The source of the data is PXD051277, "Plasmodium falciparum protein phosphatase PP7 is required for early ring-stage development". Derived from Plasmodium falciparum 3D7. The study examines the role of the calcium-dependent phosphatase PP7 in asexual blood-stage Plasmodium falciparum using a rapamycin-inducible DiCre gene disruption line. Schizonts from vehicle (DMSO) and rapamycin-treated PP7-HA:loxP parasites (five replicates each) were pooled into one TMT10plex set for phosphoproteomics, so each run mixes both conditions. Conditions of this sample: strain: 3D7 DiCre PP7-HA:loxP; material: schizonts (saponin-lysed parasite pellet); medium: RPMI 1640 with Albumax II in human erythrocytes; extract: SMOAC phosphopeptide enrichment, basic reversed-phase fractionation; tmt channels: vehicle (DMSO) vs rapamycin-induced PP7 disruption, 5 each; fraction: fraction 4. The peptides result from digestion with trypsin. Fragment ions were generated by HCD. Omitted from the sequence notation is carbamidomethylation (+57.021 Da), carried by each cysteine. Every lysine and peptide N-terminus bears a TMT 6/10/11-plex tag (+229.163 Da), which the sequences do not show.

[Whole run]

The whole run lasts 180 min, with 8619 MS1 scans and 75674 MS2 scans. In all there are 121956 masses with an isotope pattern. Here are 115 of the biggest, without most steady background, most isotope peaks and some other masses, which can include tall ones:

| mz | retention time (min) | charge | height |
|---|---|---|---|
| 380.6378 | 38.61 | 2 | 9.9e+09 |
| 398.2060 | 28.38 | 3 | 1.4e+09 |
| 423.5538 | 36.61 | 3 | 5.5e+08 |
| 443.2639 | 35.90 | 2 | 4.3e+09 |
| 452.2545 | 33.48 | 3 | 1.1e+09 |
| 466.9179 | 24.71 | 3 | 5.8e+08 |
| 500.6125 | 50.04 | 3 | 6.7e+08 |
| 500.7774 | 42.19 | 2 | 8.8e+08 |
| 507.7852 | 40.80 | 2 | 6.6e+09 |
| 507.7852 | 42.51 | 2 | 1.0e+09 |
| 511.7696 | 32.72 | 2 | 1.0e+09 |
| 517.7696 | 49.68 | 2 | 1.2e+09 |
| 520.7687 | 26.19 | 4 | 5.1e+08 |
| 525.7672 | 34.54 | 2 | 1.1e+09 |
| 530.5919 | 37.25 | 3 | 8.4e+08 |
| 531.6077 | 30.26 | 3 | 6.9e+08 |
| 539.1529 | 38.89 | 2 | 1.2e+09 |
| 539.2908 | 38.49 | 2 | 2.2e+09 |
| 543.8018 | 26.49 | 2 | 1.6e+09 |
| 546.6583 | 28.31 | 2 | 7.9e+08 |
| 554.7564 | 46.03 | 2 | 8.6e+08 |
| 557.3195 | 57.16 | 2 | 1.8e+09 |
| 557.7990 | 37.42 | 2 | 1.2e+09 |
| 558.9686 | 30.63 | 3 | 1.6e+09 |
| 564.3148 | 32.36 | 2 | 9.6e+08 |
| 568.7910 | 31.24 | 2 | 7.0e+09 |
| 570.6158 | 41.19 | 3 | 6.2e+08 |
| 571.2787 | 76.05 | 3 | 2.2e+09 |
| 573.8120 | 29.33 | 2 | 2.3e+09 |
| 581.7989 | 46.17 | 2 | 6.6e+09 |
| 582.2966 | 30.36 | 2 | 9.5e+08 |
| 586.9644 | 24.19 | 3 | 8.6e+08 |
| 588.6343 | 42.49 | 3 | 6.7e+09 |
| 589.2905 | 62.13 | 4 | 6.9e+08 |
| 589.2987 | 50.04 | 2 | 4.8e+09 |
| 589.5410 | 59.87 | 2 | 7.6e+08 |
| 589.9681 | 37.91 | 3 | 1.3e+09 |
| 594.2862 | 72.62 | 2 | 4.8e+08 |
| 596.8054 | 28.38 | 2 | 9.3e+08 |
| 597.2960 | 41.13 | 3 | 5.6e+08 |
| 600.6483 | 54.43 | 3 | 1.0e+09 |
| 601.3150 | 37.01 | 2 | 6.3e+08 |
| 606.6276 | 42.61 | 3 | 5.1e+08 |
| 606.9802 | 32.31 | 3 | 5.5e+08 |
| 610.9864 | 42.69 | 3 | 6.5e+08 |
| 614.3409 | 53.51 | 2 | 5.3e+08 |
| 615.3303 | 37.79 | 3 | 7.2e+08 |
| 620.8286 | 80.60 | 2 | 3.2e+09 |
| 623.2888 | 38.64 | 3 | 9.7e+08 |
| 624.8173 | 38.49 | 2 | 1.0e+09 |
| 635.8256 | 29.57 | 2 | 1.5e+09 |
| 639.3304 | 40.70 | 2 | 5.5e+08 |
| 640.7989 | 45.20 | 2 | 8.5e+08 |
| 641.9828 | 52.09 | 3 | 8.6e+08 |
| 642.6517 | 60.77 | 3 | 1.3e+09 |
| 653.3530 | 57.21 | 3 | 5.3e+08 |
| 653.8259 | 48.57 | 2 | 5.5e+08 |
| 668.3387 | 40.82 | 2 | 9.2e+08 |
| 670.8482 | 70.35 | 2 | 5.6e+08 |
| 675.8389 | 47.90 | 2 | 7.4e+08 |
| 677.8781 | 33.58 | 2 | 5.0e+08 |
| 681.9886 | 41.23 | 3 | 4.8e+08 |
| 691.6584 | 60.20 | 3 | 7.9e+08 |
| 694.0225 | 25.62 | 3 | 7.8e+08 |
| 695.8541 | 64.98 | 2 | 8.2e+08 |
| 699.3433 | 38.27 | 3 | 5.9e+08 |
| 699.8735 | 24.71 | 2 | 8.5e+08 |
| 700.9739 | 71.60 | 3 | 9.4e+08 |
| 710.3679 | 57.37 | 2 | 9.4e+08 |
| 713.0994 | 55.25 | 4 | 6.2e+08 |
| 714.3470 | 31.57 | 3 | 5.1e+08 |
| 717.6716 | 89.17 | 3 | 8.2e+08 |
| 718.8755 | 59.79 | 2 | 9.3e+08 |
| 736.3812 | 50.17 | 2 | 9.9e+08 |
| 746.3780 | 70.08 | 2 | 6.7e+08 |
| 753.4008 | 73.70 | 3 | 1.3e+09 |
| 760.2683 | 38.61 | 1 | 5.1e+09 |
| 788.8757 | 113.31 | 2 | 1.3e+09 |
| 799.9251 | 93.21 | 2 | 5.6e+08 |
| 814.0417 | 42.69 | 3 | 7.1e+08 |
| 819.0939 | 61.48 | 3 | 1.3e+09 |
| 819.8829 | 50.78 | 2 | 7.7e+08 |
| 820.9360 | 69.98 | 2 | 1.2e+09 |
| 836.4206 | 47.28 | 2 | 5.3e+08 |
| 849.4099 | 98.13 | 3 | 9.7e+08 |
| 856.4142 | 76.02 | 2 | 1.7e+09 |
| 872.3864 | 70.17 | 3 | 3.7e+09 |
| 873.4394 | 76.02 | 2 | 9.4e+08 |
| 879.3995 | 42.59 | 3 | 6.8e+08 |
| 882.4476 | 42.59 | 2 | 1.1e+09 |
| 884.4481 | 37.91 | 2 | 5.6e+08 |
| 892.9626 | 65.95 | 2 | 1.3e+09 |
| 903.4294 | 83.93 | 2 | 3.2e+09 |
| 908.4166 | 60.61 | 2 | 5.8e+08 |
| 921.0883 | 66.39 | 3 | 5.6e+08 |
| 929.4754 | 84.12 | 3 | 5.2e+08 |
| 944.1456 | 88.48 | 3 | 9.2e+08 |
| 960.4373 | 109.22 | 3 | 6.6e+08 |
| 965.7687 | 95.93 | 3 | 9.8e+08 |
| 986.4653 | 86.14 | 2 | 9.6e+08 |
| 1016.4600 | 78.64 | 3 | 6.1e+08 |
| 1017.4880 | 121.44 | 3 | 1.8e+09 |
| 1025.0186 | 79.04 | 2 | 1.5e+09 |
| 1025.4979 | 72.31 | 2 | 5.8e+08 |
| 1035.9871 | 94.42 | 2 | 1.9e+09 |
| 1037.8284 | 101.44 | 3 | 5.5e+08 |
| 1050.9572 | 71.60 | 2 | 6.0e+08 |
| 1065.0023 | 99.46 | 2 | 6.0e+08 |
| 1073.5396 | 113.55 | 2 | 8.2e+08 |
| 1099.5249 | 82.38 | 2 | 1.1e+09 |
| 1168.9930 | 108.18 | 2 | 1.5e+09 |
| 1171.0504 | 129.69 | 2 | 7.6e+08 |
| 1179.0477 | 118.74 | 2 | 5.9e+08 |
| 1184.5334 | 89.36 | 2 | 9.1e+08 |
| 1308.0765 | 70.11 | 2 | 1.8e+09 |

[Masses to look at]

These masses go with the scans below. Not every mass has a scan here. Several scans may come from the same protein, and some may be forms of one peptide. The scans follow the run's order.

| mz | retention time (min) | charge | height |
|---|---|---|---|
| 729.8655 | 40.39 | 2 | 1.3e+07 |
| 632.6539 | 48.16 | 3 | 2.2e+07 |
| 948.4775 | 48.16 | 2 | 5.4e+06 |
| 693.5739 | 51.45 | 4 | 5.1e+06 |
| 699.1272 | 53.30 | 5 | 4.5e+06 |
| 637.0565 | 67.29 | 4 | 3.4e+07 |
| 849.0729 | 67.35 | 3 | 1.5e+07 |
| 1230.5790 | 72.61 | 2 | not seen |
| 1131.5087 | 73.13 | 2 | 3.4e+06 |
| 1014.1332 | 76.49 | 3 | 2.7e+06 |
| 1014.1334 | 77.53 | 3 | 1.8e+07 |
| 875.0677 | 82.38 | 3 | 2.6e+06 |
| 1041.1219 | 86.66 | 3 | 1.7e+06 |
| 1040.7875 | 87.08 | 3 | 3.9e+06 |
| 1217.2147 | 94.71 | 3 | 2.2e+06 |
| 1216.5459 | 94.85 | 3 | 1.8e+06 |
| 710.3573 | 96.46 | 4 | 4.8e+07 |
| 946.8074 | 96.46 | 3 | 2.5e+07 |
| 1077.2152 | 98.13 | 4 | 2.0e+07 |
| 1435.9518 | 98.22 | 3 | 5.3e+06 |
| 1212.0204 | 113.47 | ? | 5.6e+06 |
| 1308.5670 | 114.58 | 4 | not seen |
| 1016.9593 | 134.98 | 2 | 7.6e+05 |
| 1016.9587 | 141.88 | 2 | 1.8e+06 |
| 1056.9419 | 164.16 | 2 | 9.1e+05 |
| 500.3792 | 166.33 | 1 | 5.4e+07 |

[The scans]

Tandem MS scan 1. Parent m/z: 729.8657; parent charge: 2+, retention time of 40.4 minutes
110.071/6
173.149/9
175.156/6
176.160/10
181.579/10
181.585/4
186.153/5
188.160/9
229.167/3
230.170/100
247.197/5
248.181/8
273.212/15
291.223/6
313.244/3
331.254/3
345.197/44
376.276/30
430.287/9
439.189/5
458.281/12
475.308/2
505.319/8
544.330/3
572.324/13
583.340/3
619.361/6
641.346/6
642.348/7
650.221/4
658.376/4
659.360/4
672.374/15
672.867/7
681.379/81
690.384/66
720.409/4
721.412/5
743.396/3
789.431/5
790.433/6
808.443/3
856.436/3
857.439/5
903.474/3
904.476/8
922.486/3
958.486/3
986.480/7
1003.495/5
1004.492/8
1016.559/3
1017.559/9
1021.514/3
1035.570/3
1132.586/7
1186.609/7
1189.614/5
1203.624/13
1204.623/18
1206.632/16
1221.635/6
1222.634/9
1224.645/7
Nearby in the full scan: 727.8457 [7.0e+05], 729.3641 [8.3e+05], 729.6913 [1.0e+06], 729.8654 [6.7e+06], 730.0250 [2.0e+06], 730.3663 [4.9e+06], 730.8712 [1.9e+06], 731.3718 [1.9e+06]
Best match: DLNS[Phospho]TNEK (moderate, 80%) or DLNST[Phospho]NEK (very weak, 15%)
Positional isomers that this scan does not fully resolve.
Protein: EF-hand calcium-binding domain-containing protein, putative (PF3D7_1025000, Q8IJF4)
Annotation, assuming the first:
230.170,intact tag
345.197,b1
376.276,y1
572.324,b3
458.281,b2
430.287,a2
505.319,y2
619.361,y3
641.346,b4-H3PO4
789.431,y5-H3PO4
720.409,y4
903.474,y6-H3PO4
544.330,a3
1016.559,y7-H3PO4
856.436,b6-H3PO4

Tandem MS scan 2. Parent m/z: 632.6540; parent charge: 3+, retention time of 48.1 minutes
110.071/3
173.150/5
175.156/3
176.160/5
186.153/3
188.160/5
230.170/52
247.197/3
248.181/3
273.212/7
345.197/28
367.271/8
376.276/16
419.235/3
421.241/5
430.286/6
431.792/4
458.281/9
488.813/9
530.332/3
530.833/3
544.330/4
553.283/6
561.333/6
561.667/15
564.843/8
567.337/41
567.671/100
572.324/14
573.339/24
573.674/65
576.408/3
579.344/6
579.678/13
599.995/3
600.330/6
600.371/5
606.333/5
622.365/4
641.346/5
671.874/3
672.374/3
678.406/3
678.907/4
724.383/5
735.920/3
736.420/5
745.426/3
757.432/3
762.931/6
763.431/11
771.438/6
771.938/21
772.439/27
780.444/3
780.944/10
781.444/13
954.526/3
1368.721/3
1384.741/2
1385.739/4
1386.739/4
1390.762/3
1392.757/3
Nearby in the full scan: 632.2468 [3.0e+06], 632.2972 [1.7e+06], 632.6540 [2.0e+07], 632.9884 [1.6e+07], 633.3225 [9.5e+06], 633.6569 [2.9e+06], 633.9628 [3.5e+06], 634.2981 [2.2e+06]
Best match: DLNS[Phospho]T[Phospho]NEKK (very strong, 99%)
Protein: EF-hand calcium-binding domain-containing protein, putative (PF3D7_1025000, Q8IJF4)
Annotation:
230.170,intact tag
345.197,b1
376.276,y1
572.324,b3
488.813,y4(2+)
458.281,b2
367.271,y2(2+)
430.286,a2
641.346,b4-H3PO4
544.330,a3
431.792,y3(2+)
530.833,y5-H3PO4(2+) 13C
530.332,y5-H3PO4(2+)
599.995,precursor-H3PO4(3+)

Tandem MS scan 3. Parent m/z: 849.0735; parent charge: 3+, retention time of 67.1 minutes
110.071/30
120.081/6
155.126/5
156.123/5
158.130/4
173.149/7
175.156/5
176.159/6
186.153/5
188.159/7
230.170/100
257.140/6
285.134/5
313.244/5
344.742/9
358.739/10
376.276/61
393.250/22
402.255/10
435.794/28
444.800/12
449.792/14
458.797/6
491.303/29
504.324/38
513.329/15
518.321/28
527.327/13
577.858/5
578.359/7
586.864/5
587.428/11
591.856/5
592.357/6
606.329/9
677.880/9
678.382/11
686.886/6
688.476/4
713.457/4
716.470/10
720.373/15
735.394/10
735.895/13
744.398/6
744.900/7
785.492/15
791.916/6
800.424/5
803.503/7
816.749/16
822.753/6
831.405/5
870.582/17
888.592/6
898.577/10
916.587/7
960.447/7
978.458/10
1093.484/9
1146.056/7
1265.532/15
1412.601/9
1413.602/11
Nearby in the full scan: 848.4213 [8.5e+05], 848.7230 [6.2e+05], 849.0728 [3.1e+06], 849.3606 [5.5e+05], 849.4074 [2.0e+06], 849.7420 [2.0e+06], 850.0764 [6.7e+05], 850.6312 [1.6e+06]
Best match: KES[Phospho]IHFGDDEENDDK (very strong, 99%)
Protein: EF-hand calcium-binding domain-containing protein, putative (PF3D7_1025000, Q8IJF4)
Annotation:
230.170,intact tag
376.276,y1
110.071,imm(H)
491.303,y2
518.321,b5-H3PO4(2+)
393.250,b3-H3PO4(2+)
720.373,y4
1265.532,y9
785.492,b3-H3PO4
449.792,b4-H3PO4(2+)
735.895,b9-H3PO4(2+) 13C
678.382,b8-H3PO4(2+) 13C
587.428,b1
1413.602,y10 13C
716.470,b2
978.458,y6
898.577,b4-H3PO4
358.739,b2(2+)
735.394,b9-H3PO4(2+)
1412.601,y10
606.329,y3
1093.484,y7
677.880,b8-H3PO4(2+)
960.447,y6-H2O
257.140,internal-HF-CO
120.081,imm(F)
592.357,b6-H3PO4(2+) 13C
285.134,internal-HF
831.405,y5-H2O
591.856,b6-H3PO4(2+)
688.476,a2

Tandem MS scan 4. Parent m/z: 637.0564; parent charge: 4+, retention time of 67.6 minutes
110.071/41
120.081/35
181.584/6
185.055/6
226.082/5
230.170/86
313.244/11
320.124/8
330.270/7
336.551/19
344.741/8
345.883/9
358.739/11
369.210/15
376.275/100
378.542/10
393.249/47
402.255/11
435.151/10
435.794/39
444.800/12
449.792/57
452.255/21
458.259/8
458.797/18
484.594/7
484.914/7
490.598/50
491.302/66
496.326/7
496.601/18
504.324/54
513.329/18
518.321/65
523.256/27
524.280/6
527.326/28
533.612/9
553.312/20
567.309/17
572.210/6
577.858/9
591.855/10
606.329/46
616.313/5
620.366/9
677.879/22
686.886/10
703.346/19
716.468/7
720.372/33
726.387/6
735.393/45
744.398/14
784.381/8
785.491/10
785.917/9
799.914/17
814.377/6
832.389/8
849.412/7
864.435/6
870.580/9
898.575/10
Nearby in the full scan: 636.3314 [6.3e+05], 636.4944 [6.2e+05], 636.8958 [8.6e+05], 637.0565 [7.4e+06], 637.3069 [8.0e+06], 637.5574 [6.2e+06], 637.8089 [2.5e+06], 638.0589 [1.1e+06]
The same neutral mass as scan 3, at another charge. Shared peaks include that scan's b2, b2(2+), y1, y2, y3 and y4.
Best match: KES[Phospho]IHFGDDEENDDK (very strong, 99%)
Protein: EF-hand calcium-binding domain-containing protein, putative (PF3D7_1025000, Q8IJF4)
Annotation:
376.275,y1
230.170,intact tag
491.302,y2
518.321,b5-H3PO4(2+)
449.792,b4-H3PO4(2+)
393.249,b3-H3PO4(2+)
606.329,y3
735.393,b9-H3PO4(2+)
110.071,imm(H)
120.081,imm(F)
720.372,y4
523.256,b9(3+)
677.879,b8-H3PO4(2+)
703.346,y4-NH3
799.914,b10-H3PO4(2+)
567.309,b5(2+)
358.739,b2(2+)
435.151,internal-FGDD
591.855,b6-H3PO4(2+)
898.575,b4-H3PO4
785.491,b3-H3PO4
378.542,b5(3+)
620.366,b7-H3PO4(2+)
320.124,internal-FGD
832.389,y5-NH3
784.381,b9(2+)
849.412,y5
716.468,b2
484.914,b8(3+)
864.435,b11-H3PO4(2+)

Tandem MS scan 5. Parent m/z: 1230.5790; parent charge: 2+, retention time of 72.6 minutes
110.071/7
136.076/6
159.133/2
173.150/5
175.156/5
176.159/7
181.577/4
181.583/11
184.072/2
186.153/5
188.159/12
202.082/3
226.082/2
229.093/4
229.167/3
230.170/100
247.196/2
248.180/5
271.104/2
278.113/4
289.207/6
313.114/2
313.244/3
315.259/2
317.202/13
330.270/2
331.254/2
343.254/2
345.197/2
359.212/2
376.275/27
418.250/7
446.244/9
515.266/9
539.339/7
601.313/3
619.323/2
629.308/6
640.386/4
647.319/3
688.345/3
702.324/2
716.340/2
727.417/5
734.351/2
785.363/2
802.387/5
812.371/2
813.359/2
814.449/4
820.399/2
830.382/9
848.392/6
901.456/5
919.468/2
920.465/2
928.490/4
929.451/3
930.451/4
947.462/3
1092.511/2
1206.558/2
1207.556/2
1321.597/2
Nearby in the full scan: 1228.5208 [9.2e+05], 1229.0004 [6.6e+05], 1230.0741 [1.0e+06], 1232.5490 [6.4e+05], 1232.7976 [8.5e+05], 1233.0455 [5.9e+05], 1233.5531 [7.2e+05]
Best match: SESNSNVY[Phospho]NNINSSTYK selected as M+1 (strong, 85%) or SESNS[Phospho]NVYNNINSSTYK selected as M+1 (very weak, 5%)
Positional isomers that this scan does not fully resolve.
Protein: RNA-binding protein, putative (PF3D7_1405900, A0A144A153)
Annotation, assuming the first:
230.170,intact tag
376.275,y1
317.202,b1
830.382,b6-H2O
446.244,b2
515.266,b3-H2O
539.339,y2
418.250,a2
136.076,imm(Y)
289.207,a1
848.392,b6
629.308,b4-H2O
727.417,y4
930.451,b7-H2O 13C
814.449,y5
640.386,y3
928.490,y6
647.319,b4
947.462,b7
929.451,b7-H2O
820.399,a6
619.323,a4
716.340,b5-H2O
920.465,a7 13C
919.468,a7
734.351,b5

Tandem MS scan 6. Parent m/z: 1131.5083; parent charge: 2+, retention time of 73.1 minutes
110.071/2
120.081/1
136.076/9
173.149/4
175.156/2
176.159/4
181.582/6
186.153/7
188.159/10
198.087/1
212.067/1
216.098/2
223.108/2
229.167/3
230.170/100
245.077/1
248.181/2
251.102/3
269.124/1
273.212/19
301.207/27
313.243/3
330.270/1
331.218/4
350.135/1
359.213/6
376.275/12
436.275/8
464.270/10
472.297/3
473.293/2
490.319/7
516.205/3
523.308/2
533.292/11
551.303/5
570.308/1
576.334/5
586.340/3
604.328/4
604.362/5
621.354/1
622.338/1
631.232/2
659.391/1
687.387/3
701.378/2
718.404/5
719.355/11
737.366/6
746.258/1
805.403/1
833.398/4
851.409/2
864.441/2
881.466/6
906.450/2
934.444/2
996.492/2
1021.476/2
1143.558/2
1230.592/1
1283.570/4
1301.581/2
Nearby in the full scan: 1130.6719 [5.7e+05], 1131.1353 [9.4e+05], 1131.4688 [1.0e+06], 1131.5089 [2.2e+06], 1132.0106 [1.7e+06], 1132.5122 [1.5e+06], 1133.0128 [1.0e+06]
Best match: AYSADNT[Phospho]SFDYNNNK (strong, 95%)
Protein: DUF155 domain-containing protein (PF3D7_1018800, Q8IJL4)
Annotation:
230.170,intact tag
301.207,b1
273.212,a1
376.275,y1
719.355,b5-H2O
533.292,b3-H2O
464.270,b2
136.076,imm(Y)
436.275,a2
490.319,y2
881.466,y5
737.366,b5
604.362,y3
718.404,y4
551.303,b3
1283.570,b10-H3PO4
604.328,b4-H2O
833.398,b6-H2O
251.102,internal-YS
934.444,b7-H3PO4
864.441,y5-NH3
996.492,y6
473.293,y2-NH3
223.108,internal-YS-CO
851.409,b6
701.378,y4-NH3
523.308,a3
1021.476,b8-H3PO4
1143.558,y7
622.338,b4
1230.592,y8
350.135,internal-SFD
120.081,imm(F)

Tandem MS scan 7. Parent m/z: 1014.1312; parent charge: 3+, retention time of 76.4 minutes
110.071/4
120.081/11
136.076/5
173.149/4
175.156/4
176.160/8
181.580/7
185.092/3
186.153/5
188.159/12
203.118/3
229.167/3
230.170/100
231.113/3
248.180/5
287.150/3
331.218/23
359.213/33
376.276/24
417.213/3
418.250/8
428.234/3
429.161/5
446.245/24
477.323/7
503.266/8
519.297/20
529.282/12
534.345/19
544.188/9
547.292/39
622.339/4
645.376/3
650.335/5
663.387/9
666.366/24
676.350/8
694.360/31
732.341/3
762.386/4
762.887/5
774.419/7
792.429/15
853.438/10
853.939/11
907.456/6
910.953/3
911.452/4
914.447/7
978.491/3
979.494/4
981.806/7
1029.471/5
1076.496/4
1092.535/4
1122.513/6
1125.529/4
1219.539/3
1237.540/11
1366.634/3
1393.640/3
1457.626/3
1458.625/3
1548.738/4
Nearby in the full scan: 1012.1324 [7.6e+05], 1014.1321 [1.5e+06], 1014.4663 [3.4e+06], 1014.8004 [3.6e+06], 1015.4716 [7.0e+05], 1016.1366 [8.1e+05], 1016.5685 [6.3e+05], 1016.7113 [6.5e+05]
Best match: ESTFPSEDDVT[Phospho]FRQNADEEGTK (very strong, 99%)
Protein: EF-hand calcium-binding domain-containing protein, putative (PF3D7_1025000, Q8IJF4)
Annotation:
230.170,intact tag
547.292,b3
359.213,b1
694.360,b4
666.366,a4
376.276,y1
446.245,b2
331.218,a1
519.297,a3
534.345,y3
792.429,y5
529.282,b3-H2O
853.939,y13-H3PO4(2+) 13C
120.081,imm(F)
1237.540,b9
853.438,y13-H3PO4(2+)
544.188,internal-PSEDD
663.387,y4
418.250,a2
676.350,b4-H2O
774.419,y5-H2O
477.323,y2
1122.513,b8
907.456,y6
429.161,internal-PSED
762.887,y11(2+) 13C
1092.535,y8
1076.496,y17-H3PO4(2+)
911.452,y14-H3PO4(2+) 13C
979.494,y7 13C
762.386,y11(2+)
978.491,y7
428.234,b2-H2O
185.092,internal-PS
1219.539,b9-H2O
910.953,y14-H3PO4(2+)
645.376,y4-H2O

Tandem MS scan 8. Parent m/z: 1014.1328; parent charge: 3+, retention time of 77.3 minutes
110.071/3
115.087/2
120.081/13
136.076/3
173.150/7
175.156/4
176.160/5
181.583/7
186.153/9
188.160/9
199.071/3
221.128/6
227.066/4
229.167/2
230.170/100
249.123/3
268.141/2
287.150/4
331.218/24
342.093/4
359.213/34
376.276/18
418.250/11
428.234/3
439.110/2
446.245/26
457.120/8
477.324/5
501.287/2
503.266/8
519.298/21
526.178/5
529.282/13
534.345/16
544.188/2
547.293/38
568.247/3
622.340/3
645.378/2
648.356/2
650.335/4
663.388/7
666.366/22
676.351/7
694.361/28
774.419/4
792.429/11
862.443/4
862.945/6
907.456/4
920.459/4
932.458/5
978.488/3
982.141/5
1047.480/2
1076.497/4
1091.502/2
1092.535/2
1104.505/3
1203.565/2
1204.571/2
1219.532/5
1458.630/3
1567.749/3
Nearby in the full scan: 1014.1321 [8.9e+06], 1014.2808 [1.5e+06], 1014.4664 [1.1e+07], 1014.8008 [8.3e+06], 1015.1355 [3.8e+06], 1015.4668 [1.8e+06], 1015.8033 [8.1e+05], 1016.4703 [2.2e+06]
Same precursor as scan 7. A modification may sit on another residue here, which would move the fragments between the two sites. Recurring here: that scan's y1, y2, y3, y4, y5, y6, y7 and y8.
Best match: ESTFPS[Phospho]EDDVTFRQNADEEGTK (very strong, 98%)
Protein: EF-hand calcium-binding domain-containing protein, putative (PF3D7_1025000, Q8IJF4)
Annotation:
230.170,intact tag
547.293,b3
359.213,b1
694.361,b4
446.245,b2
331.218,a1
666.366,a4
519.298,a3
376.276,y1
534.345,y3
529.282,b3-H2O
120.081,imm(F)
418.250,a2
792.429,y5
676.351,b4-H2O
663.388,y4
221.128,internal-TF-CO
862.945,y13(2+) 13C
477.324,y2
1219.532,b9-H3PO4
774.419,y5-H2O
862.443,y13(2+)
907.456,y6
1076.497,y17-H3PO4(2+)
1104.505,b8-H3PO4
978.488,y7
428.234,b2-H2O
249.123,internal-TF
1092.535,y8
1204.571,y9-NH3 13C
645.378,y4-H2O
1203.565,y9-NH3

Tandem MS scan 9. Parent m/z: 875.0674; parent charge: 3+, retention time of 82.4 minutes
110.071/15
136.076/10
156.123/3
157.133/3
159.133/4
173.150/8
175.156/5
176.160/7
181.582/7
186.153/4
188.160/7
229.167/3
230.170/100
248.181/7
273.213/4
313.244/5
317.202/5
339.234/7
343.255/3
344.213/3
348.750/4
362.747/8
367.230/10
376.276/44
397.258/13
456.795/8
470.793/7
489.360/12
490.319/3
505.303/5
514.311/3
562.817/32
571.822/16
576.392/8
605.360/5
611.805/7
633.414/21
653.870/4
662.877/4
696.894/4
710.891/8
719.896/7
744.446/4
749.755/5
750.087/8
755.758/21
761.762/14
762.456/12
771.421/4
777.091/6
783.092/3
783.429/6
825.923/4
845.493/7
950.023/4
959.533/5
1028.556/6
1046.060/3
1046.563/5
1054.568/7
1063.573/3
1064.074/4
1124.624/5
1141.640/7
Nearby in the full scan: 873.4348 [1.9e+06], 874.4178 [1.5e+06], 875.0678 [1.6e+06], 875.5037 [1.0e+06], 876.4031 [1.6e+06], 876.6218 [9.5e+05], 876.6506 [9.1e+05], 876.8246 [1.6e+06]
Best match: HKS[Phospho]FS[Phospho]DIS[Phospho]NM[Oxidation]EGSLK (very strong, 98%)
Protein: EF-hand calcium-binding domain-containing protein, putative (PF3D7_1025000, Q8IJF4)
Annotation:
230.170,intact tag
376.276,y1
633.414,y4
110.071,imm(H)
397.258,b3-H3PO4(2+)
489.360,y2
762.456,y5
367.230,b1
362.747,b2(2+)
576.392,y3
339.234,a1
845.493,y6-CH4SO
611.805,b6-H3PO4(2+)
470.793,b4-H3PO4(2+)
959.533,y7-CH4SO
744.446,y5-H2O

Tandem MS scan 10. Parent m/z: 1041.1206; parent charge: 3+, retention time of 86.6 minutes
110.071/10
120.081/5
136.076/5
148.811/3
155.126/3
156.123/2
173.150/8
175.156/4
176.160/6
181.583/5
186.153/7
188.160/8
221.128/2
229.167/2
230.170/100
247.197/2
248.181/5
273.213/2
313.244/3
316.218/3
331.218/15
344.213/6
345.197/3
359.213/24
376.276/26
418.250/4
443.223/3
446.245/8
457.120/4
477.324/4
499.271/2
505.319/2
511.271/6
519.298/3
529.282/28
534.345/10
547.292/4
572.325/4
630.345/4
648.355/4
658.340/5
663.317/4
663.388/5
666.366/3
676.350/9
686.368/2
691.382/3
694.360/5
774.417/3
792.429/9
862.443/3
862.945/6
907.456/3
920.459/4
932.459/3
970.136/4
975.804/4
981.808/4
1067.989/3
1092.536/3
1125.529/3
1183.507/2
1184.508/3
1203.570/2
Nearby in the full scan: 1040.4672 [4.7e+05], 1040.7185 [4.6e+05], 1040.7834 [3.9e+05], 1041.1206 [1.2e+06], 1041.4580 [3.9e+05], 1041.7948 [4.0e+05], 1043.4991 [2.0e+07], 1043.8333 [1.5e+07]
Best match: ESTFPS[Phospho]EDDVT[Phospho]FRQNADEEGTK selected as M+1 (very strong, 98%)
Protein: EF-hand calcium-binding domain-containing protein, putative (PF3D7_1025000, Q8IJF4)
Annotation:
230.170,intact tag
529.282,b3-H2O
376.276,y1
359.213,b1
331.218,a1
534.345,y3
676.350,b4-H2O
792.429,y5
446.245,b2
694.360,b4
120.081,imm(F)
663.388,y4
477.324,y2
547.292,b3
418.250,a2
774.417,y5-H2O
1092.536,y8
666.366,a4
907.456,y6
519.298,a3
1203.570,y9-NH3

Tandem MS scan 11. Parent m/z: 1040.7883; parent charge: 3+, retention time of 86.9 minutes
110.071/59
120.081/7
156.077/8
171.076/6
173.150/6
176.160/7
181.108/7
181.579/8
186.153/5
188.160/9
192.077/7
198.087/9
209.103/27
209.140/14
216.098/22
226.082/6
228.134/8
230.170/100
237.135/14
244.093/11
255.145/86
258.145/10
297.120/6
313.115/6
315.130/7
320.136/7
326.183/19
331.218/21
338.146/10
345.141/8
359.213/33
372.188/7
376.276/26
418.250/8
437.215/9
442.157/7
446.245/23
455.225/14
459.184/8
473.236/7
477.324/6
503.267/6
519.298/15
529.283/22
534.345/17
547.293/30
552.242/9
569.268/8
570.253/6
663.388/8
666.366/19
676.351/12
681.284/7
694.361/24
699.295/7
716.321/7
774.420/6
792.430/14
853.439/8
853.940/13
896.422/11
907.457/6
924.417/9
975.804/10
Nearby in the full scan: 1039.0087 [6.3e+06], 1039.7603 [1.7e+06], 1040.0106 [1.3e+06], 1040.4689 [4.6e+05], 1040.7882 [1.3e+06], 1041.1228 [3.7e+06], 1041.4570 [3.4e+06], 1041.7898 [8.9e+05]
Relative to scan 8, this peptide measures about 79.97 Da heavier. Shared peaks include scan 8's b3, b4, y1, y2, y3, y4, y5 and y6.
Best match: ESTFPS[Phospho]EDDVT[Phospho]FRQNADEEGTK (very strong, 99%)
Protein: EF-hand calcium-binding domain-containing protein, putative (PF3D7_1025000, Q8IJF4)
Annotation:
230.170,intact tag
359.213,b1
547.293,b3
376.276,y1
694.361,b4
446.245,b2
529.283,b3-H2O
331.218,a1
666.366,a4
534.345,y3
519.298,a3
792.430,y5
853.940,y13-H3PO4(2+) 13C
676.351,b4-H2O
418.250,a2
853.439,y13-H3PO4(2+)
663.388,y4
120.081,imm(F)
774.420,y5-H2O
907.457,y6
477.324,y2

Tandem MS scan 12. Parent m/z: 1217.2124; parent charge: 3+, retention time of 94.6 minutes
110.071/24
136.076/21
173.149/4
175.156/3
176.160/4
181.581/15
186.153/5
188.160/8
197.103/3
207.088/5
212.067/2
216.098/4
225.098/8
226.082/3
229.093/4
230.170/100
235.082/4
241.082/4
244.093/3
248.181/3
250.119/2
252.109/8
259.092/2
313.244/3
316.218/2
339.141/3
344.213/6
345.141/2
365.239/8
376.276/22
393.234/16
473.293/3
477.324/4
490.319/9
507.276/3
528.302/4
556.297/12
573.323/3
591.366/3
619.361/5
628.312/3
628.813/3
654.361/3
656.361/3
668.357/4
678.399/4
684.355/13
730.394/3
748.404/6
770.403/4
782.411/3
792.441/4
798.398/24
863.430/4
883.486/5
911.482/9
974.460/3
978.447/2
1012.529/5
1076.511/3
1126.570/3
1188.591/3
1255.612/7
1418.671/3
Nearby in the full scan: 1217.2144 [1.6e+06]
Best match: YYQNITNEYVSHNNYNDIT[Phospho]EDEENK selected as M+2 (weak, 60%) or YYQNITNEYVSHNNY[Phospho]NDITEDEENK selected as M+2 (very weak, 20%) or YYQNITNEYVS[Phospho]HNNYNDITEDEENK selected as M+2 (very weak, 15%)
Positional isomers that this scan does not fully resolve.
Protein: DUF155 domain-containing protein (PF3D7_1018800, Q8IJL4)
Annotation, assuming the first:
230.170,intact tag
110.071,imm(H)
798.398,b4
376.276,y1
136.076,imm(Y)
393.234,b1
684.355,b3
556.297,b2
490.319,y2
911.482,b5
225.098,internal-SH
365.239,a1
252.109,internal-HN
1255.612,b8
748.404,y4
207.088,internal-SH-H2O
1012.529,b6
883.486,a5
619.361,y3
770.403,a4
863.430,y5
229.093,internal-NN
216.098,internal-TN
528.302,a2
241.082,internal-EE-H2O
656.361,a3
1126.570,b7
244.093,internal-NE
1418.671,b9
339.141,internal-SHN
226.082,internal-NE-H2O
730.394,y4-H2O
197.103,internal-SH-CO
974.460,y6-H2O
473.293,y2-NH3
1188.591,y8-H3PO4
259.092,internal-EE
345.141,internal-TNE

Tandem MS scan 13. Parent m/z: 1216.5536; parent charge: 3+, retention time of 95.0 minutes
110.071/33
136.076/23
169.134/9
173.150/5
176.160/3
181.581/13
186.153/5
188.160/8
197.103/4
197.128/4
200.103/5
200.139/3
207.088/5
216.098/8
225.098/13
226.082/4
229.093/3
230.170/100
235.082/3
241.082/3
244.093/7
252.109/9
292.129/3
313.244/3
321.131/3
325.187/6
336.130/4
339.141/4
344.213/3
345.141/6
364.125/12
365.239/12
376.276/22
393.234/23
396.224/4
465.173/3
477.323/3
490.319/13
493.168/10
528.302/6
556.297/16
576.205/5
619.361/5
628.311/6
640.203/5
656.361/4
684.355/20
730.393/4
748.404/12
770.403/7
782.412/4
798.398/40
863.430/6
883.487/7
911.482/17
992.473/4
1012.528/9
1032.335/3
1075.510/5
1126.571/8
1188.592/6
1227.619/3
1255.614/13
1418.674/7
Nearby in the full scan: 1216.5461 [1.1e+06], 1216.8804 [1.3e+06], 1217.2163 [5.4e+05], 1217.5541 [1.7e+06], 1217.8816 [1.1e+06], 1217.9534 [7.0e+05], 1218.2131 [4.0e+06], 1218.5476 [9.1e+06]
Best match: YYQNITNEYVSHNNYNDIT[Phospho]EDEENK (strong, 85%)
Protein: DUF155 domain-containing protein (PF3D7_1018800, Q8IJL4)
Annotation:
230.170,intact tag
798.398,b4
110.071,imm(H)
393.234,b1
136.076,imm(Y)
376.276,y1
684.355,b3
911.482,b5
556.297,b2
490.319,y2
225.098,internal-SH
1255.614,b8
748.404,y4
365.239,a1
1012.528,b6
252.109,internal-HN
216.098,internal-TN
1126.571,b7
883.487,a5
770.403,a4
1418.674,b9
244.093,internal-NE
528.302,a2
863.430,y5
345.141,internal-TNE
1188.592,y8-H3PO4
619.361,y3
207.088,internal-SH-H2O
1075.510,y7-H3PO4
656.361,a3
226.082,internal-NE-H2O
197.103,internal-SH-CO
339.141,internal-SHN
730.393,y4-H2O
992.473,y6
292.129,internal-YQ
229.093,internal-NN
321.131,internal-SHN-H2O
1227.619,a8

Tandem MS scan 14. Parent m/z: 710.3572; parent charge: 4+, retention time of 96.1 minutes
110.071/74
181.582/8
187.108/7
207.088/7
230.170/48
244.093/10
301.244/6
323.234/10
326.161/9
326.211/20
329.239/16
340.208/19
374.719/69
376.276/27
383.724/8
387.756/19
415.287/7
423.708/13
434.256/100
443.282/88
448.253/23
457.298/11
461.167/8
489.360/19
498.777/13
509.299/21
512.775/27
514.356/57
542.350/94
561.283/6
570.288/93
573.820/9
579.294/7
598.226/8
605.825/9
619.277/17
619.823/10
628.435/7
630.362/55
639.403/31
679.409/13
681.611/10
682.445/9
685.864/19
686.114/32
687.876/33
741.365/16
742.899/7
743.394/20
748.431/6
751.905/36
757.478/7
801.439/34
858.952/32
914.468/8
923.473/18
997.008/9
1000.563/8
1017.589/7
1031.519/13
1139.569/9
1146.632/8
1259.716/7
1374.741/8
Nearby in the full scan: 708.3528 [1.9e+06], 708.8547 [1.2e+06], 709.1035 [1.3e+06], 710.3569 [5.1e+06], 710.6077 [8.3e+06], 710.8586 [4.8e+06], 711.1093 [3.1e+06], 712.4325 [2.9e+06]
Best match: VNVHS[Phospho]FEDVQDLENEERLK (very strong, 99%)
Protein: CCT-beta (PF3D7_0306800, O97247)
Annotation:
542.350,b3
570.288,b8-H3PO4(2+)
443.282,b2
110.071,imm(H)
374.719,b5-H3PO4(2+)
514.356,a3
630.362,y8(2+)
230.170,intact tag
751.905,y10(2+)
801.439,y11(2+)
687.876,y9(2+)
686.114,precursor-H3PO4(4+) 13C
858.952,y12(2+)
512.775,b7-H3PO4(2+)
376.276,y1
448.253,b6-H3PO4(2+)
509.299,y6(2+)
743.394,y10-NH3(2+)
489.360,y2
340.208,b4(2+)
685.864,precursor-H3PO4(4+)
387.756,y4(2+)
923.473,y13(2+)
619.277,b8(2+)
329.239,b1
741.365,b11-H3PO4(2+)
423.708,b5(2+)
679.409,b4
1031.519,y15-H3PO4(2+)
244.093,internal-QD
619.823,b9-H3PO4(2+)
323.234,y3(2+)
573.820,y7(2+)
1139.569,b8-H3PO4
997.008,y14(2+)
914.468,y13-H2O(2+)
1146.632,y7
1374.741,y9
1000.563,y6-NH3
757.478,y4-NH3
1259.716,y8
1017.589,y6
742.899,y10-H2O(2+)
628.435,y3-NH3
415.287,a2
301.244,a1
748.431,b5-H3PO4

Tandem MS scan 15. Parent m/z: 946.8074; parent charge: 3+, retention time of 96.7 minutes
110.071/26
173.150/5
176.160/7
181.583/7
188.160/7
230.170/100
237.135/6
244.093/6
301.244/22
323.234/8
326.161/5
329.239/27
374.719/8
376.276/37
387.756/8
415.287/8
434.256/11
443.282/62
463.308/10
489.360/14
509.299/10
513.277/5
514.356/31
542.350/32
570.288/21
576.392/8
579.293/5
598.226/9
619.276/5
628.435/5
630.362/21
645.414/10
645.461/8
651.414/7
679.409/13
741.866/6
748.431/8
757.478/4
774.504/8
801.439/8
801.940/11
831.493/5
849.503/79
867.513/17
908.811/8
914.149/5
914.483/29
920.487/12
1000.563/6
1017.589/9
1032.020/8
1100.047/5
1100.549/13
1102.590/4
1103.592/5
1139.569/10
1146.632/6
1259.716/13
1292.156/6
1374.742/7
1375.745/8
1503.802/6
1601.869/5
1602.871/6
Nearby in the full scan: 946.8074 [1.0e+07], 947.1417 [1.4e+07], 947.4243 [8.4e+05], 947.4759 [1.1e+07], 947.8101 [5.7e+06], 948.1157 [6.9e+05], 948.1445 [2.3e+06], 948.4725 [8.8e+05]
The same neutral mass as scan 14, at another charge. Shared peaks include that scan's y4(2+), y6, y6(2+), y7, y8, y8(2+), y9 and y11(2+).
Best match: VNVHS[Phospho]FEDVQDLENEERLK (very strong, 99%)
Protein: CCT-beta (PF3D7_0306800, O97247)
Annotation:
230.170,intact tag
443.282,b2
376.276,y1
542.350,b3
514.356,a3
329.239,b1
110.071,imm(H)
301.244,a1
570.288,b8-H3PO4(2+)
630.362,y8(2+)
489.360,y2
679.409,b4
1259.716,y8
801.940,y11(2+) 13C
509.299,y6(2+)
1139.569,b8-H3PO4
1017.589,y6
801.439,y11(2+)
748.431,b5-H3PO4
1375.745,y9 13C
387.756,y4(2+)
774.504,y4
323.234,y3(2+)
374.719,b5-H3PO4(2+)
415.287,a2
645.461,y3
651.414,a4
1374.742,y9
244.093,internal-QD
1146.632,y7
237.135,internal-VH
1000.563,y6-NH3
1602.871,y11 13C
628.435,y3-NH3
1601.869,y11
1100.047,y16-H3PO4(2+)
914.149,precursor-H3PO4(3+)
619.276,b8(2+)
757.478,y4-NH3

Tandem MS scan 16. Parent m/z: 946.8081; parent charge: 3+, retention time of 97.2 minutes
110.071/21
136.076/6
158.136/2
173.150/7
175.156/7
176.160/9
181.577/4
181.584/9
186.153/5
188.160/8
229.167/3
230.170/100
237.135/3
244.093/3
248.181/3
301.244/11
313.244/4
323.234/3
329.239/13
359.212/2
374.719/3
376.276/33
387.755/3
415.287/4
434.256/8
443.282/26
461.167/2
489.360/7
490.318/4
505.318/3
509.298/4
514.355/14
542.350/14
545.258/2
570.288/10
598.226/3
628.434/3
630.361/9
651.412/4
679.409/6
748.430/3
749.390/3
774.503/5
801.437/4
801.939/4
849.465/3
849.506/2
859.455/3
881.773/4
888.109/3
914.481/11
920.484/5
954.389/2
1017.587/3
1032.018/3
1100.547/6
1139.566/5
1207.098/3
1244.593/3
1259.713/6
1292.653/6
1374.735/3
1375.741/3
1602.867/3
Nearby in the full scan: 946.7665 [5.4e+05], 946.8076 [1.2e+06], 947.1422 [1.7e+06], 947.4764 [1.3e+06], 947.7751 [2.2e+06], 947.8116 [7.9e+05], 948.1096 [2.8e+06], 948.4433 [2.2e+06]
The same precursor as scan 15. Recurring here: that scan's y4, y4(2+), y6, y6(2+), y8, y8(2+), y9 and y11(2+).
Best match: VNVHS[Phospho]FEDVQDLENEERLK (very strong, 99%)
Protein: CCT-beta (PF3D7_0306800, O97247)
Annotation:
230.170,intact tag
376.276,y1
443.282,b2
110.071,imm(H)
514.355,a3
542.350,b3
329.239,b1
301.244,a1
570.288,b8-H3PO4(2+)
630.361,y8(2+)
489.360,y2
1259.713,y8
679.409,b4
1139.566,b8-H3PO4
774.503,y4
801.939,y11(2+) 13C
651.412,a4
801.437,y11(2+)
415.287,a2
509.298,y6(2+)
1017.587,y6
244.093,internal-QD
748.430,b5-H3PO4
1375.741,y9 13C
1374.735,y9
323.234,y3(2+)
387.755,y4(2+)
628.434,y3-NH3
237.135,internal-VH
374.719,b5-H3PO4(2+)

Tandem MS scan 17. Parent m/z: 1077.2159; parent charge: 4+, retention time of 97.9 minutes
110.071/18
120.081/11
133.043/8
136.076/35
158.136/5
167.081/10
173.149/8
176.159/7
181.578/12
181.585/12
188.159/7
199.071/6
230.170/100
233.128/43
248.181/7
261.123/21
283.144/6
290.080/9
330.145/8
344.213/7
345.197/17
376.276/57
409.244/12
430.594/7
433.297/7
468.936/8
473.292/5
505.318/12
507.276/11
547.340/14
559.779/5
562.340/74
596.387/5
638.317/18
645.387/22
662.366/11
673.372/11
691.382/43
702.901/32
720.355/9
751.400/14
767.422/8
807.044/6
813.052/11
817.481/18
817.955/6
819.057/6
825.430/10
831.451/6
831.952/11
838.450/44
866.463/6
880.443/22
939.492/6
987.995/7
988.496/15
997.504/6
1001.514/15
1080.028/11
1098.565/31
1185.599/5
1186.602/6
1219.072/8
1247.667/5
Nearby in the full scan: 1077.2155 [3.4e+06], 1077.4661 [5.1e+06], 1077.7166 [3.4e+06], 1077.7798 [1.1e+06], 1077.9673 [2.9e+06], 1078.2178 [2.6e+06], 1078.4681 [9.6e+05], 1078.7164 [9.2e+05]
Best match: DKDKDDEQS[Phospho]EDS[Phospho]NYDECEASPYFEGEK (very weak, 35%) or DKDKDDEQS[Phospho]EDSNY[Phospho]DECEASPYFEGEK (very weak, 20%) or DKDKDDEQS[Phospho]EDSNYDECEAS[Phospho]PYFEGEK (very weak, 15%) or DKDKDDEQSEDS[Phospho]NY[Phospho]DECEASPYFEGEK (very weak, 10%)
Positional isomers that this scan does not fully resolve.
Protein: EF-hand calcium-binding domain-containing protein, putative (PF3D7_1025000, Q8IJF4)
Annotation, assuming the first:
230.170,intact tag
562.340,y3
376.276,y1
838.450,y5
691.382,y4
233.128,internal-PY-CO
136.076,imm(Y)
702.901,b6(2+)
1098.565,y7
645.387,b5(2+)
261.123,internal-PY
817.481,b3
345.197,b1
988.496,b11-H3PO4(2+) 13C
1001.514,y6
505.318,y2
409.244,b3(2+)
831.952,b8(2+) 13C
673.372,y4-H2O
120.081,imm(F)
290.080,internal-EC
133.043,imm(C(cam))
468.936,b6(3+)
767.422,b7(2+)
987.995,b11-H3PO4(2+)
430.594,b5(3+)
831.451,b8(2+)
1186.602,y8 13C
473.292,internal-KD
1185.599,y8

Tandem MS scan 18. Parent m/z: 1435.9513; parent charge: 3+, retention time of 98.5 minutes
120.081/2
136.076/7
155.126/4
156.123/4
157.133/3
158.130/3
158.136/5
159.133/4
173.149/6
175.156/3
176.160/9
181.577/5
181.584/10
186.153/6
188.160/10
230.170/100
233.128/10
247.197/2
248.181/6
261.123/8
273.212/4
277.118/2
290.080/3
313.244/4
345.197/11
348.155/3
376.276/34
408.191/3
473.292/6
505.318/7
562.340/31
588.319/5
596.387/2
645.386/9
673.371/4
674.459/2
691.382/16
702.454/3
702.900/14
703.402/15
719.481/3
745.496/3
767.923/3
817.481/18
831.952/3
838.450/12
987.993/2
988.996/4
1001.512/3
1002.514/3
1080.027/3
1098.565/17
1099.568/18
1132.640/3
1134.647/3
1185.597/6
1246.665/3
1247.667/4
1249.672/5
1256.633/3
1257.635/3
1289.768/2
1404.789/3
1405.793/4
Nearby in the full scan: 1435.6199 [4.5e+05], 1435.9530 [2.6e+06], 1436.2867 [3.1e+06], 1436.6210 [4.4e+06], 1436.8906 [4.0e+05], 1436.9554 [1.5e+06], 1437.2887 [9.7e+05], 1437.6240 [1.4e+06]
Best match: DKDKDDEQS[Phospho]EDS[Phospho]NYDECEASPYFEGEK (weak, 50%) or DKDKDDEQS[Phospho]EDSNY[Phospho]DECEASPYFEGEK (weak, 40%) or DKDKDDEQSEDS[Phospho]NY[Phospho]DECEASPYFEGEK (very weak, 5%)
Positional isomers that this scan does not fully resolve.
Protein: EF-hand calcium-binding domain-containing protein, putative (PF3D7_1025000, Q8IJF4)
Annotation, assuming the first:
230.170,intact tag
376.276,y1
562.340,y3
1099.568,y7 13C
817.481,b3
1098.565,y7
691.382,y4
703.402,b6(2+) 13C
702.900,b6(2+)
838.450,y5
345.197,b1
233.128,internal-PY-CO
645.386,b5(2+)
261.123,internal-PY
505.318,y2
136.076,imm(Y)
473.292,internal-KD
1185.597,y8
588.319,internal-DKD
673.371,y4-H2O
1405.793,b6 13C
702.454,b2
408.191,internal-PYF
290.080,internal-EC
1404.789,b6
1257.635,y9 13C
1256.633,y9
348.155,internal-SPY
1001.512,y6
277.118,internal-FE
1289.768,b5
987.993,b11-H3PO4(2+)
674.459,a2
120.081,imm(F)

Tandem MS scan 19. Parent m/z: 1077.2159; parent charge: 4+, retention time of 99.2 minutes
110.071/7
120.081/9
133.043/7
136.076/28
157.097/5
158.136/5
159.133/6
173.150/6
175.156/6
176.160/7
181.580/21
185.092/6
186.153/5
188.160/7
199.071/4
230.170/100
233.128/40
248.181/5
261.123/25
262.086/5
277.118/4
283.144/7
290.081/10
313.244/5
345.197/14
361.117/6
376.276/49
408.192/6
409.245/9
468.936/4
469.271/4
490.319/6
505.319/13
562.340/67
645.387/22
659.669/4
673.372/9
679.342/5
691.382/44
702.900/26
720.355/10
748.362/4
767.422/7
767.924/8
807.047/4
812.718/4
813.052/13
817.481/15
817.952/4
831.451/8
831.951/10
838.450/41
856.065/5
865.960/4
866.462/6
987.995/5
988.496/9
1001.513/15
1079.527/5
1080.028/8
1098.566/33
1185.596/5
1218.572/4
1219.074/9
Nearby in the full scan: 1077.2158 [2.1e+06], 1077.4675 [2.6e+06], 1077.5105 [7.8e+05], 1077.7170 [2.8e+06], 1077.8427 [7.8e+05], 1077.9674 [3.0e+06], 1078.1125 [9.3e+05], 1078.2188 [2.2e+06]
Best match: DKDKDDEQS[Phospho]EDS[Phospho]NYDECEASPYFEGEK (weak, 45%) or DKDKDDEQS[Phospho]EDSNYDECEAS[Phospho]PYFEGEK (very weak, 25%) or DKDKDDEQS[Phospho]EDSNY[Phospho]DECEASPYFEGEK (very weak, 25%)
Positional isomers that this scan does not fully resolve.
Protein: EF-hand calcium-binding domain-containing protein, putative (PF3D7_1025000, Q8IJF4)
Annotation, assuming the first:
230.170,intact tag
562.340,y3
376.276,y1
691.382,y4
838.450,y5
233.128,internal-PY-CO
1098.566,y7
136.076,imm(Y)
702.900,b6(2+)
261.123,internal-PY
645.387,b5(2+)
817.481,b3
1001.513,y6
345.197,b1
505.319,y2
831.951,b8(2+) 13C
290.081,internal-EC
988.496,b11-H3PO4(2+) 13C
409.245,b3(2+)
673.372,y4-H2O
120.081,imm(F)
767.924,b7(2+) 13C
831.451,b8(2+)
767.422,b7(2+)
133.043,imm(C(cam))
408.192,internal-PYF
361.117,internal-CEA
185.092,internal-SP
866.462,b9-H3PO4(2+) 13C
987.995,b11-H3PO4(2+)
1185.596,y8
262.086,internal-EC-CO
157.097,internal-SP-CO
469.271,b6(3+) 13C
277.118,internal-FE
865.960,b9-H3PO4(2+)
468.936,b6(3+)

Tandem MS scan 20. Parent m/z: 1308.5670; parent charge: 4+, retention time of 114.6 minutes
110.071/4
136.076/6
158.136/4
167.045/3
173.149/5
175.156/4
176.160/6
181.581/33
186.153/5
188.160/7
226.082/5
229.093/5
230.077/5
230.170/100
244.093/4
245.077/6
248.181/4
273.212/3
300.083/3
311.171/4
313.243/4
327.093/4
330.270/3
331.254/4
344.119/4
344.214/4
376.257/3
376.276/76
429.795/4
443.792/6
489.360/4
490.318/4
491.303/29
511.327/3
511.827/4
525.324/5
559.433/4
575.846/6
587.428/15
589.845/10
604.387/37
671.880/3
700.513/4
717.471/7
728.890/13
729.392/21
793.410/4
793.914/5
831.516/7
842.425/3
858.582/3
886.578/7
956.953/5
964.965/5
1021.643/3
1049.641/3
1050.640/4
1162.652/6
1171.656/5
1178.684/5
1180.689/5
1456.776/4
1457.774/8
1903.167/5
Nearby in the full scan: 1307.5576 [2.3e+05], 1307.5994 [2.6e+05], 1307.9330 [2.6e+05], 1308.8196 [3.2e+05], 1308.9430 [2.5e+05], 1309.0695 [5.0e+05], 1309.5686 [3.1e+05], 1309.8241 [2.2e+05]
Best match: KIGEYEYDENNDENDNTNNDENNNDNSIS[Phospho]DDEENIIDK (weak, 40%) or KIGEYEYDENNDENDNTNNDENNNDNS[Phospho]ISDDEENIIDK (very weak, 30%) or KIGEYEYDENNDENDNT[Phospho]NNDENNNDNSISDDEENIIDK (very weak, 15%)
Positional isomers that this scan does not fully resolve.
Protein: RNA-binding protein, putative (PF3D7_1405900, A0A144A153)
Annotation, assuming the first:
230.170,intact tag
376.276,y1
604.387,y3
491.303,y2
729.392,b8(2+) 13C
587.428,b1
728.890,b8(2+)
589.845,b6(2+)
886.578,b4
717.471,y4
831.516,y5
245.077,internal-DE
443.792,b4(2+)
136.076,imm(Y)
793.914,b9(2+) 13C
230.077,internal-ND
964.965,b12(2+)
1178.684,b6
229.093,internal-NN
226.082,internal-EN-H2O
525.324,b5(2+)
344.119,internal-NND
244.093,internal-EN
559.433,a1
793.410,b9(2+)
1456.776,b8
700.513,b2
1021.643,a5
858.582,a4
1049.641,b5

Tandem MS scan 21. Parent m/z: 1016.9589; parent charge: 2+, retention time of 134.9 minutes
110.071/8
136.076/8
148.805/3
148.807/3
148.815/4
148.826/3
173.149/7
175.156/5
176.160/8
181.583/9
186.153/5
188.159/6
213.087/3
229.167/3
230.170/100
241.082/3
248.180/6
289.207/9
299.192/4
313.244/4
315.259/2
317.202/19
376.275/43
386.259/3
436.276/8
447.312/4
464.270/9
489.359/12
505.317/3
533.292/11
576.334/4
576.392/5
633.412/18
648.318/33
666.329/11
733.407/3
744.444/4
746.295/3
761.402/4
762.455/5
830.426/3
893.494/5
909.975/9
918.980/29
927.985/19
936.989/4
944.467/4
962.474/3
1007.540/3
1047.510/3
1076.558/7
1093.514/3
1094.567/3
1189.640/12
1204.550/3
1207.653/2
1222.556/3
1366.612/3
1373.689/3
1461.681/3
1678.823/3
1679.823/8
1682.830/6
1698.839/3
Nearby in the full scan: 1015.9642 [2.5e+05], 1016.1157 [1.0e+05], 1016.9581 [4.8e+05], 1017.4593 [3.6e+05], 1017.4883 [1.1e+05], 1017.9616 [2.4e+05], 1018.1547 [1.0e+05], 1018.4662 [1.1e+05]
Relative to scan 9, the neutral mass is about 590.28 Da lighter. Recurring here: scan 9's y1, y2, y3, y4 and y5.
Best match: SFS[Phospho]DIS[Phospho]NMEGSLK (very strong, 99%)
Protein: EF-hand calcium-binding domain-containing protein, putative (PF3D7_1025000, Q8IJF4)
Annotation:
230.170,intact tag
376.275,y1
648.318,b4-H3PO4
317.202,b1
633.412,y4
489.359,y2
1189.640,y9-H3PO4
533.292,b3-H3PO4
289.207,a1
464.270,b2
436.276,a2
1076.558,y8-H3PO4
576.392,y3
893.494,y6
762.455,y5
761.402,b5-H3PO4
744.444,y5-H2O
746.295,b4
1007.540,y7

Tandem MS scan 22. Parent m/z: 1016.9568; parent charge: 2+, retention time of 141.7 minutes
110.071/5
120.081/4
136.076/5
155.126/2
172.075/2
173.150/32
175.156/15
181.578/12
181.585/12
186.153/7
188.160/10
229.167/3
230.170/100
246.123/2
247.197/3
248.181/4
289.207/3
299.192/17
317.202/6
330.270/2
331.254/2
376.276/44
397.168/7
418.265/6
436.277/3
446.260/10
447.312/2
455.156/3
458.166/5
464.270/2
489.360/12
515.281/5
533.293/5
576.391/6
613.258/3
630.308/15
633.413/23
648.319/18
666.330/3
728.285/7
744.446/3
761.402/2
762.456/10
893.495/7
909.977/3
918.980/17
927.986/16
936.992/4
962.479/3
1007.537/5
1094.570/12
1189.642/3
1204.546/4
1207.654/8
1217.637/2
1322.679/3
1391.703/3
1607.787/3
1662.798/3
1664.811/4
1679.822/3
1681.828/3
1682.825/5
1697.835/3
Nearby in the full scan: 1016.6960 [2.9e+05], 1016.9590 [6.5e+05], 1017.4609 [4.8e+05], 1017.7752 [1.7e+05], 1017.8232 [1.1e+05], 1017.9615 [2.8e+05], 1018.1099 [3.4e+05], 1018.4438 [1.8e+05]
Best match: S[Phospho]FSDIS[Phospho]NMEGSLK (weak, 50%) or S[Phospho]FS[Phospho]DISNMEGSLK (weak, 45%)
Positional isomers that this scan does not fully resolve.
Protein: EF-hand calcium-binding domain-containing protein, putative (PF3D7_1025000, Q8IJF4)
Annotation, assuming the first:
230.170,intact tag
376.276,y1
633.413,y4
648.319,b4-H3PO4
489.360,y2
762.456,y5
446.260,b2-H3PO4
893.495,y6
397.168,b1
728.285,b4-H2O
576.391,y3
1007.537,y7
533.293,b3-H3PO4
120.081,imm(F)
613.258,b3-H2O
744.446,y5-H2O
1189.642,y9-H3PO4
1391.703,y11-H3PO4
761.402,b5-H3PO4

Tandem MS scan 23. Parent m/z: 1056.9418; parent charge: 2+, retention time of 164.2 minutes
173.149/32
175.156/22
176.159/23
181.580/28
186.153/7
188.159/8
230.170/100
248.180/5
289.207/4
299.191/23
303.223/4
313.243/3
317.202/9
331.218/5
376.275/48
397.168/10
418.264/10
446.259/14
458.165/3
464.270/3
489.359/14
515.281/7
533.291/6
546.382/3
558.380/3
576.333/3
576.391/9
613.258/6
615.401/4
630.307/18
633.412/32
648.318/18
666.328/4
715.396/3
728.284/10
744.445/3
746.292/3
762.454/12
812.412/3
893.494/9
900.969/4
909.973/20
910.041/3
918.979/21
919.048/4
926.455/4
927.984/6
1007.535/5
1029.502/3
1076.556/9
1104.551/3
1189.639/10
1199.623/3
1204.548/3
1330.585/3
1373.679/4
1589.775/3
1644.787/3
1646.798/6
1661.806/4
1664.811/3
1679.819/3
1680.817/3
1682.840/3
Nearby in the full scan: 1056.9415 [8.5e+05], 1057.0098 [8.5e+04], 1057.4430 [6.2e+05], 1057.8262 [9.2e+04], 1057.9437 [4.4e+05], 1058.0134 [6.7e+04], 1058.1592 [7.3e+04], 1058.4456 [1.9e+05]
Compared with scan 21, this peptide measures about 79.97 Da heavier. Shared peaks include that scan's y1, y2, y3, y4, y5, y6 and y7. Shifted by that mass: scan 21's b1 to 397.168.
Best match: S[Phospho]FS[Phospho]DIS[Phospho]NMEGSLK (moderate, 75%)
Protein: EF-hand calcium-binding domain-containing protein, putative (PF3D7_1025000, Q8IJF4), if the peptide is right
Annotation:
230.170,intact tag
376.275,y1
633.412,y4
446.259,b2-H3PO4
489.359,y2
762.454,y5
397.168,b1
728.284,b4-H3PO4
1189.639,y9-H3PO4
1076.556,y8-H3PO4
576.391,y3
893.494,y6
613.258,b3-H3PO4
1007.535,y7
615.401,y4-H2O
744.445,y5-H2O
558.380,y3-H2O

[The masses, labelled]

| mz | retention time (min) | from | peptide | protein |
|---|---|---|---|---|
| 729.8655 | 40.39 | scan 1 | DLNS[Phospho]TNEK (site uncertain) | EF-hand calcium-binding domain-containing protein, putative (Q8IJF4) |
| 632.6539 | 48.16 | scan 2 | DLNS[Phospho]T[Phospho]NEKK | EF-hand calcium-binding domain-containing protein, putative (Q8IJF4) |
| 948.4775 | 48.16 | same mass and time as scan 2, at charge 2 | DLNS[Phospho]T[Phospho]NEKK | EF-hand calcium-binding domain-containing protein, putative (Q8IJF4) |
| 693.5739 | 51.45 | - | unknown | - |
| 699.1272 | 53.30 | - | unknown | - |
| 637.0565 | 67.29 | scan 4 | KES[Phospho]IHFGDDEENDDK | EF-hand calcium-binding domain-containing protein, putative (Q8IJF4) |
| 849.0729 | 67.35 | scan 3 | KES[Phospho]IHFGDDEENDDK | EF-hand calcium-binding domain-containing protein, putative (Q8IJF4) |
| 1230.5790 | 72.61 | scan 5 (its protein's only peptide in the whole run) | SESNSNVY[Phospho]NNINSSTYK selected as M+1 (site uncertain) | RNA-binding protein, putative (A0A144A153) (rests on one peptide) |
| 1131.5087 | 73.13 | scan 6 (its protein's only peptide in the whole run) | AYSADNT[Phospho]SFDYNNNK | DUF155 domain-containing protein (Q8IJL4) (rests on one peptide) |
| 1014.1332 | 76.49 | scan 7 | ESTFPSEDDVT[Phospho]FRQNADEEGTK | EF-hand calcium-binding domain-containing protein, putative (Q8IJF4) |
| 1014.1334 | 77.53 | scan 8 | ESTFPS[Phospho]EDDVTFRQNADEEGTK | EF-hand calcium-binding domain-containing protein, putative (Q8IJF4) |
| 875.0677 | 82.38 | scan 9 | HKS[Phospho]FS[Phospho]DIS[Phospho]NM[Oxidation]EGSLK | EF-hand calcium-binding domain-containing protein, putative (Q8IJF4) |
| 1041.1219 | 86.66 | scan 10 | ESTFPS[Phospho]EDDVT[Phospho]FRQNADEEGTK selected as M+1 | EF-hand calcium-binding domain-containing protein, putative (Q8IJF4) |
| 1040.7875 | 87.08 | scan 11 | ESTFPS[Phospho]EDDVT[Phospho]FRQNADEEGTK | EF-hand calcium-binding domain-containing protein, putative (Q8IJF4) |
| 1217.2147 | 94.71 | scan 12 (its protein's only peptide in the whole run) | YYQNITNEYVSHNNYNDIT[Phospho]EDEENK selected as M+2 (site uncertain) | DUF155 domain-containing protein (Q8IJL4) (rests on one peptide) |
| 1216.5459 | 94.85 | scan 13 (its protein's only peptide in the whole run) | YYQNITNEYVSHNNYNDIT[Phospho]EDEENK | DUF155 domain-containing protein (Q8IJL4) (rests on one peptide) |
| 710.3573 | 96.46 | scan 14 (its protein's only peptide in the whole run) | VNVHS[Phospho]FEDVQDLENEERLK | CCT-beta (O97247) (rests on one peptide) |
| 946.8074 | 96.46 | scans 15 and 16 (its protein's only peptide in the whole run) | VNVHS[Phospho]FEDVQDLENEERLK | CCT-beta (O97247) (rests on one peptide) |
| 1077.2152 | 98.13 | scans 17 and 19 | DKDKDDEQS[Phospho]EDS[Phospho]NYDECEASPYFEGEK (site uncertain) | EF-hand calcium-binding domain-containing protein, putative (Q8IJF4) |
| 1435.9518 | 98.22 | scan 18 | DKDKDDEQS[Phospho]EDS[Phospho]NYDECEASPYFEGEK (site uncertain) | EF-hand calcium-binding domain-containing protein, putative (Q8IJF4) |
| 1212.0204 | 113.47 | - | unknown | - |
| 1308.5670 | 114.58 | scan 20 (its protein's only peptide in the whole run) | KIGEYEYDENNDENDNTNNDENNNDNSIS[Phospho]DDEENIIDK (site uncertain) | RNA-binding protein, putative (A0A144A153) (rests on one peptide) |
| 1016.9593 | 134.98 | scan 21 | SFS[Phospho]DIS[Phospho]NMEGSLK | EF-hand calcium-binding domain-containing protein, putative (Q8IJF4) |
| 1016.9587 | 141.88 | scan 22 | S[Phospho]FSDIS[Phospho]NMEGSLK (site uncertain) | EF-hand calcium-binding domain-containing protein, putative (Q8IJF4) |
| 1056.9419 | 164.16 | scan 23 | S[Phospho]FS[Phospho]DIS[Phospho]NMEGSLK (uncertain) | EF-hand calcium-binding domain-containing protein, putative (Q8IJF4), if the peptide is right |
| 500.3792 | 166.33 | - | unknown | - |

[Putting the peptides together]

- Scans 1, 2, 3, 4, 7, 8, 9, 10, 11, 17, 18, 19, 21 and 22: 7 peptides of EF-hand calcium-binding domain-containing protein, putative (PF3D7_1025000, Q8IJF4). These scans cover residues 134-148, 247-268, 328-342, 410-418 and 464-490 of its 980 residues. Scan 23 may belong here too.
- Scans 5 and 20: 2 peptides of RNA-binding protein, putative (PF3D7_1405900, A0A144A153). These scans cover residues 147-163 and 637-674 of its 1109 residues.
- Scans 6, 12 and 13: 2 peptides of DUF155 domain-containing protein (PF3D7_1018800, Q8IJL4). These scans cover residues 119-133 and 270-294 of its 708 residues.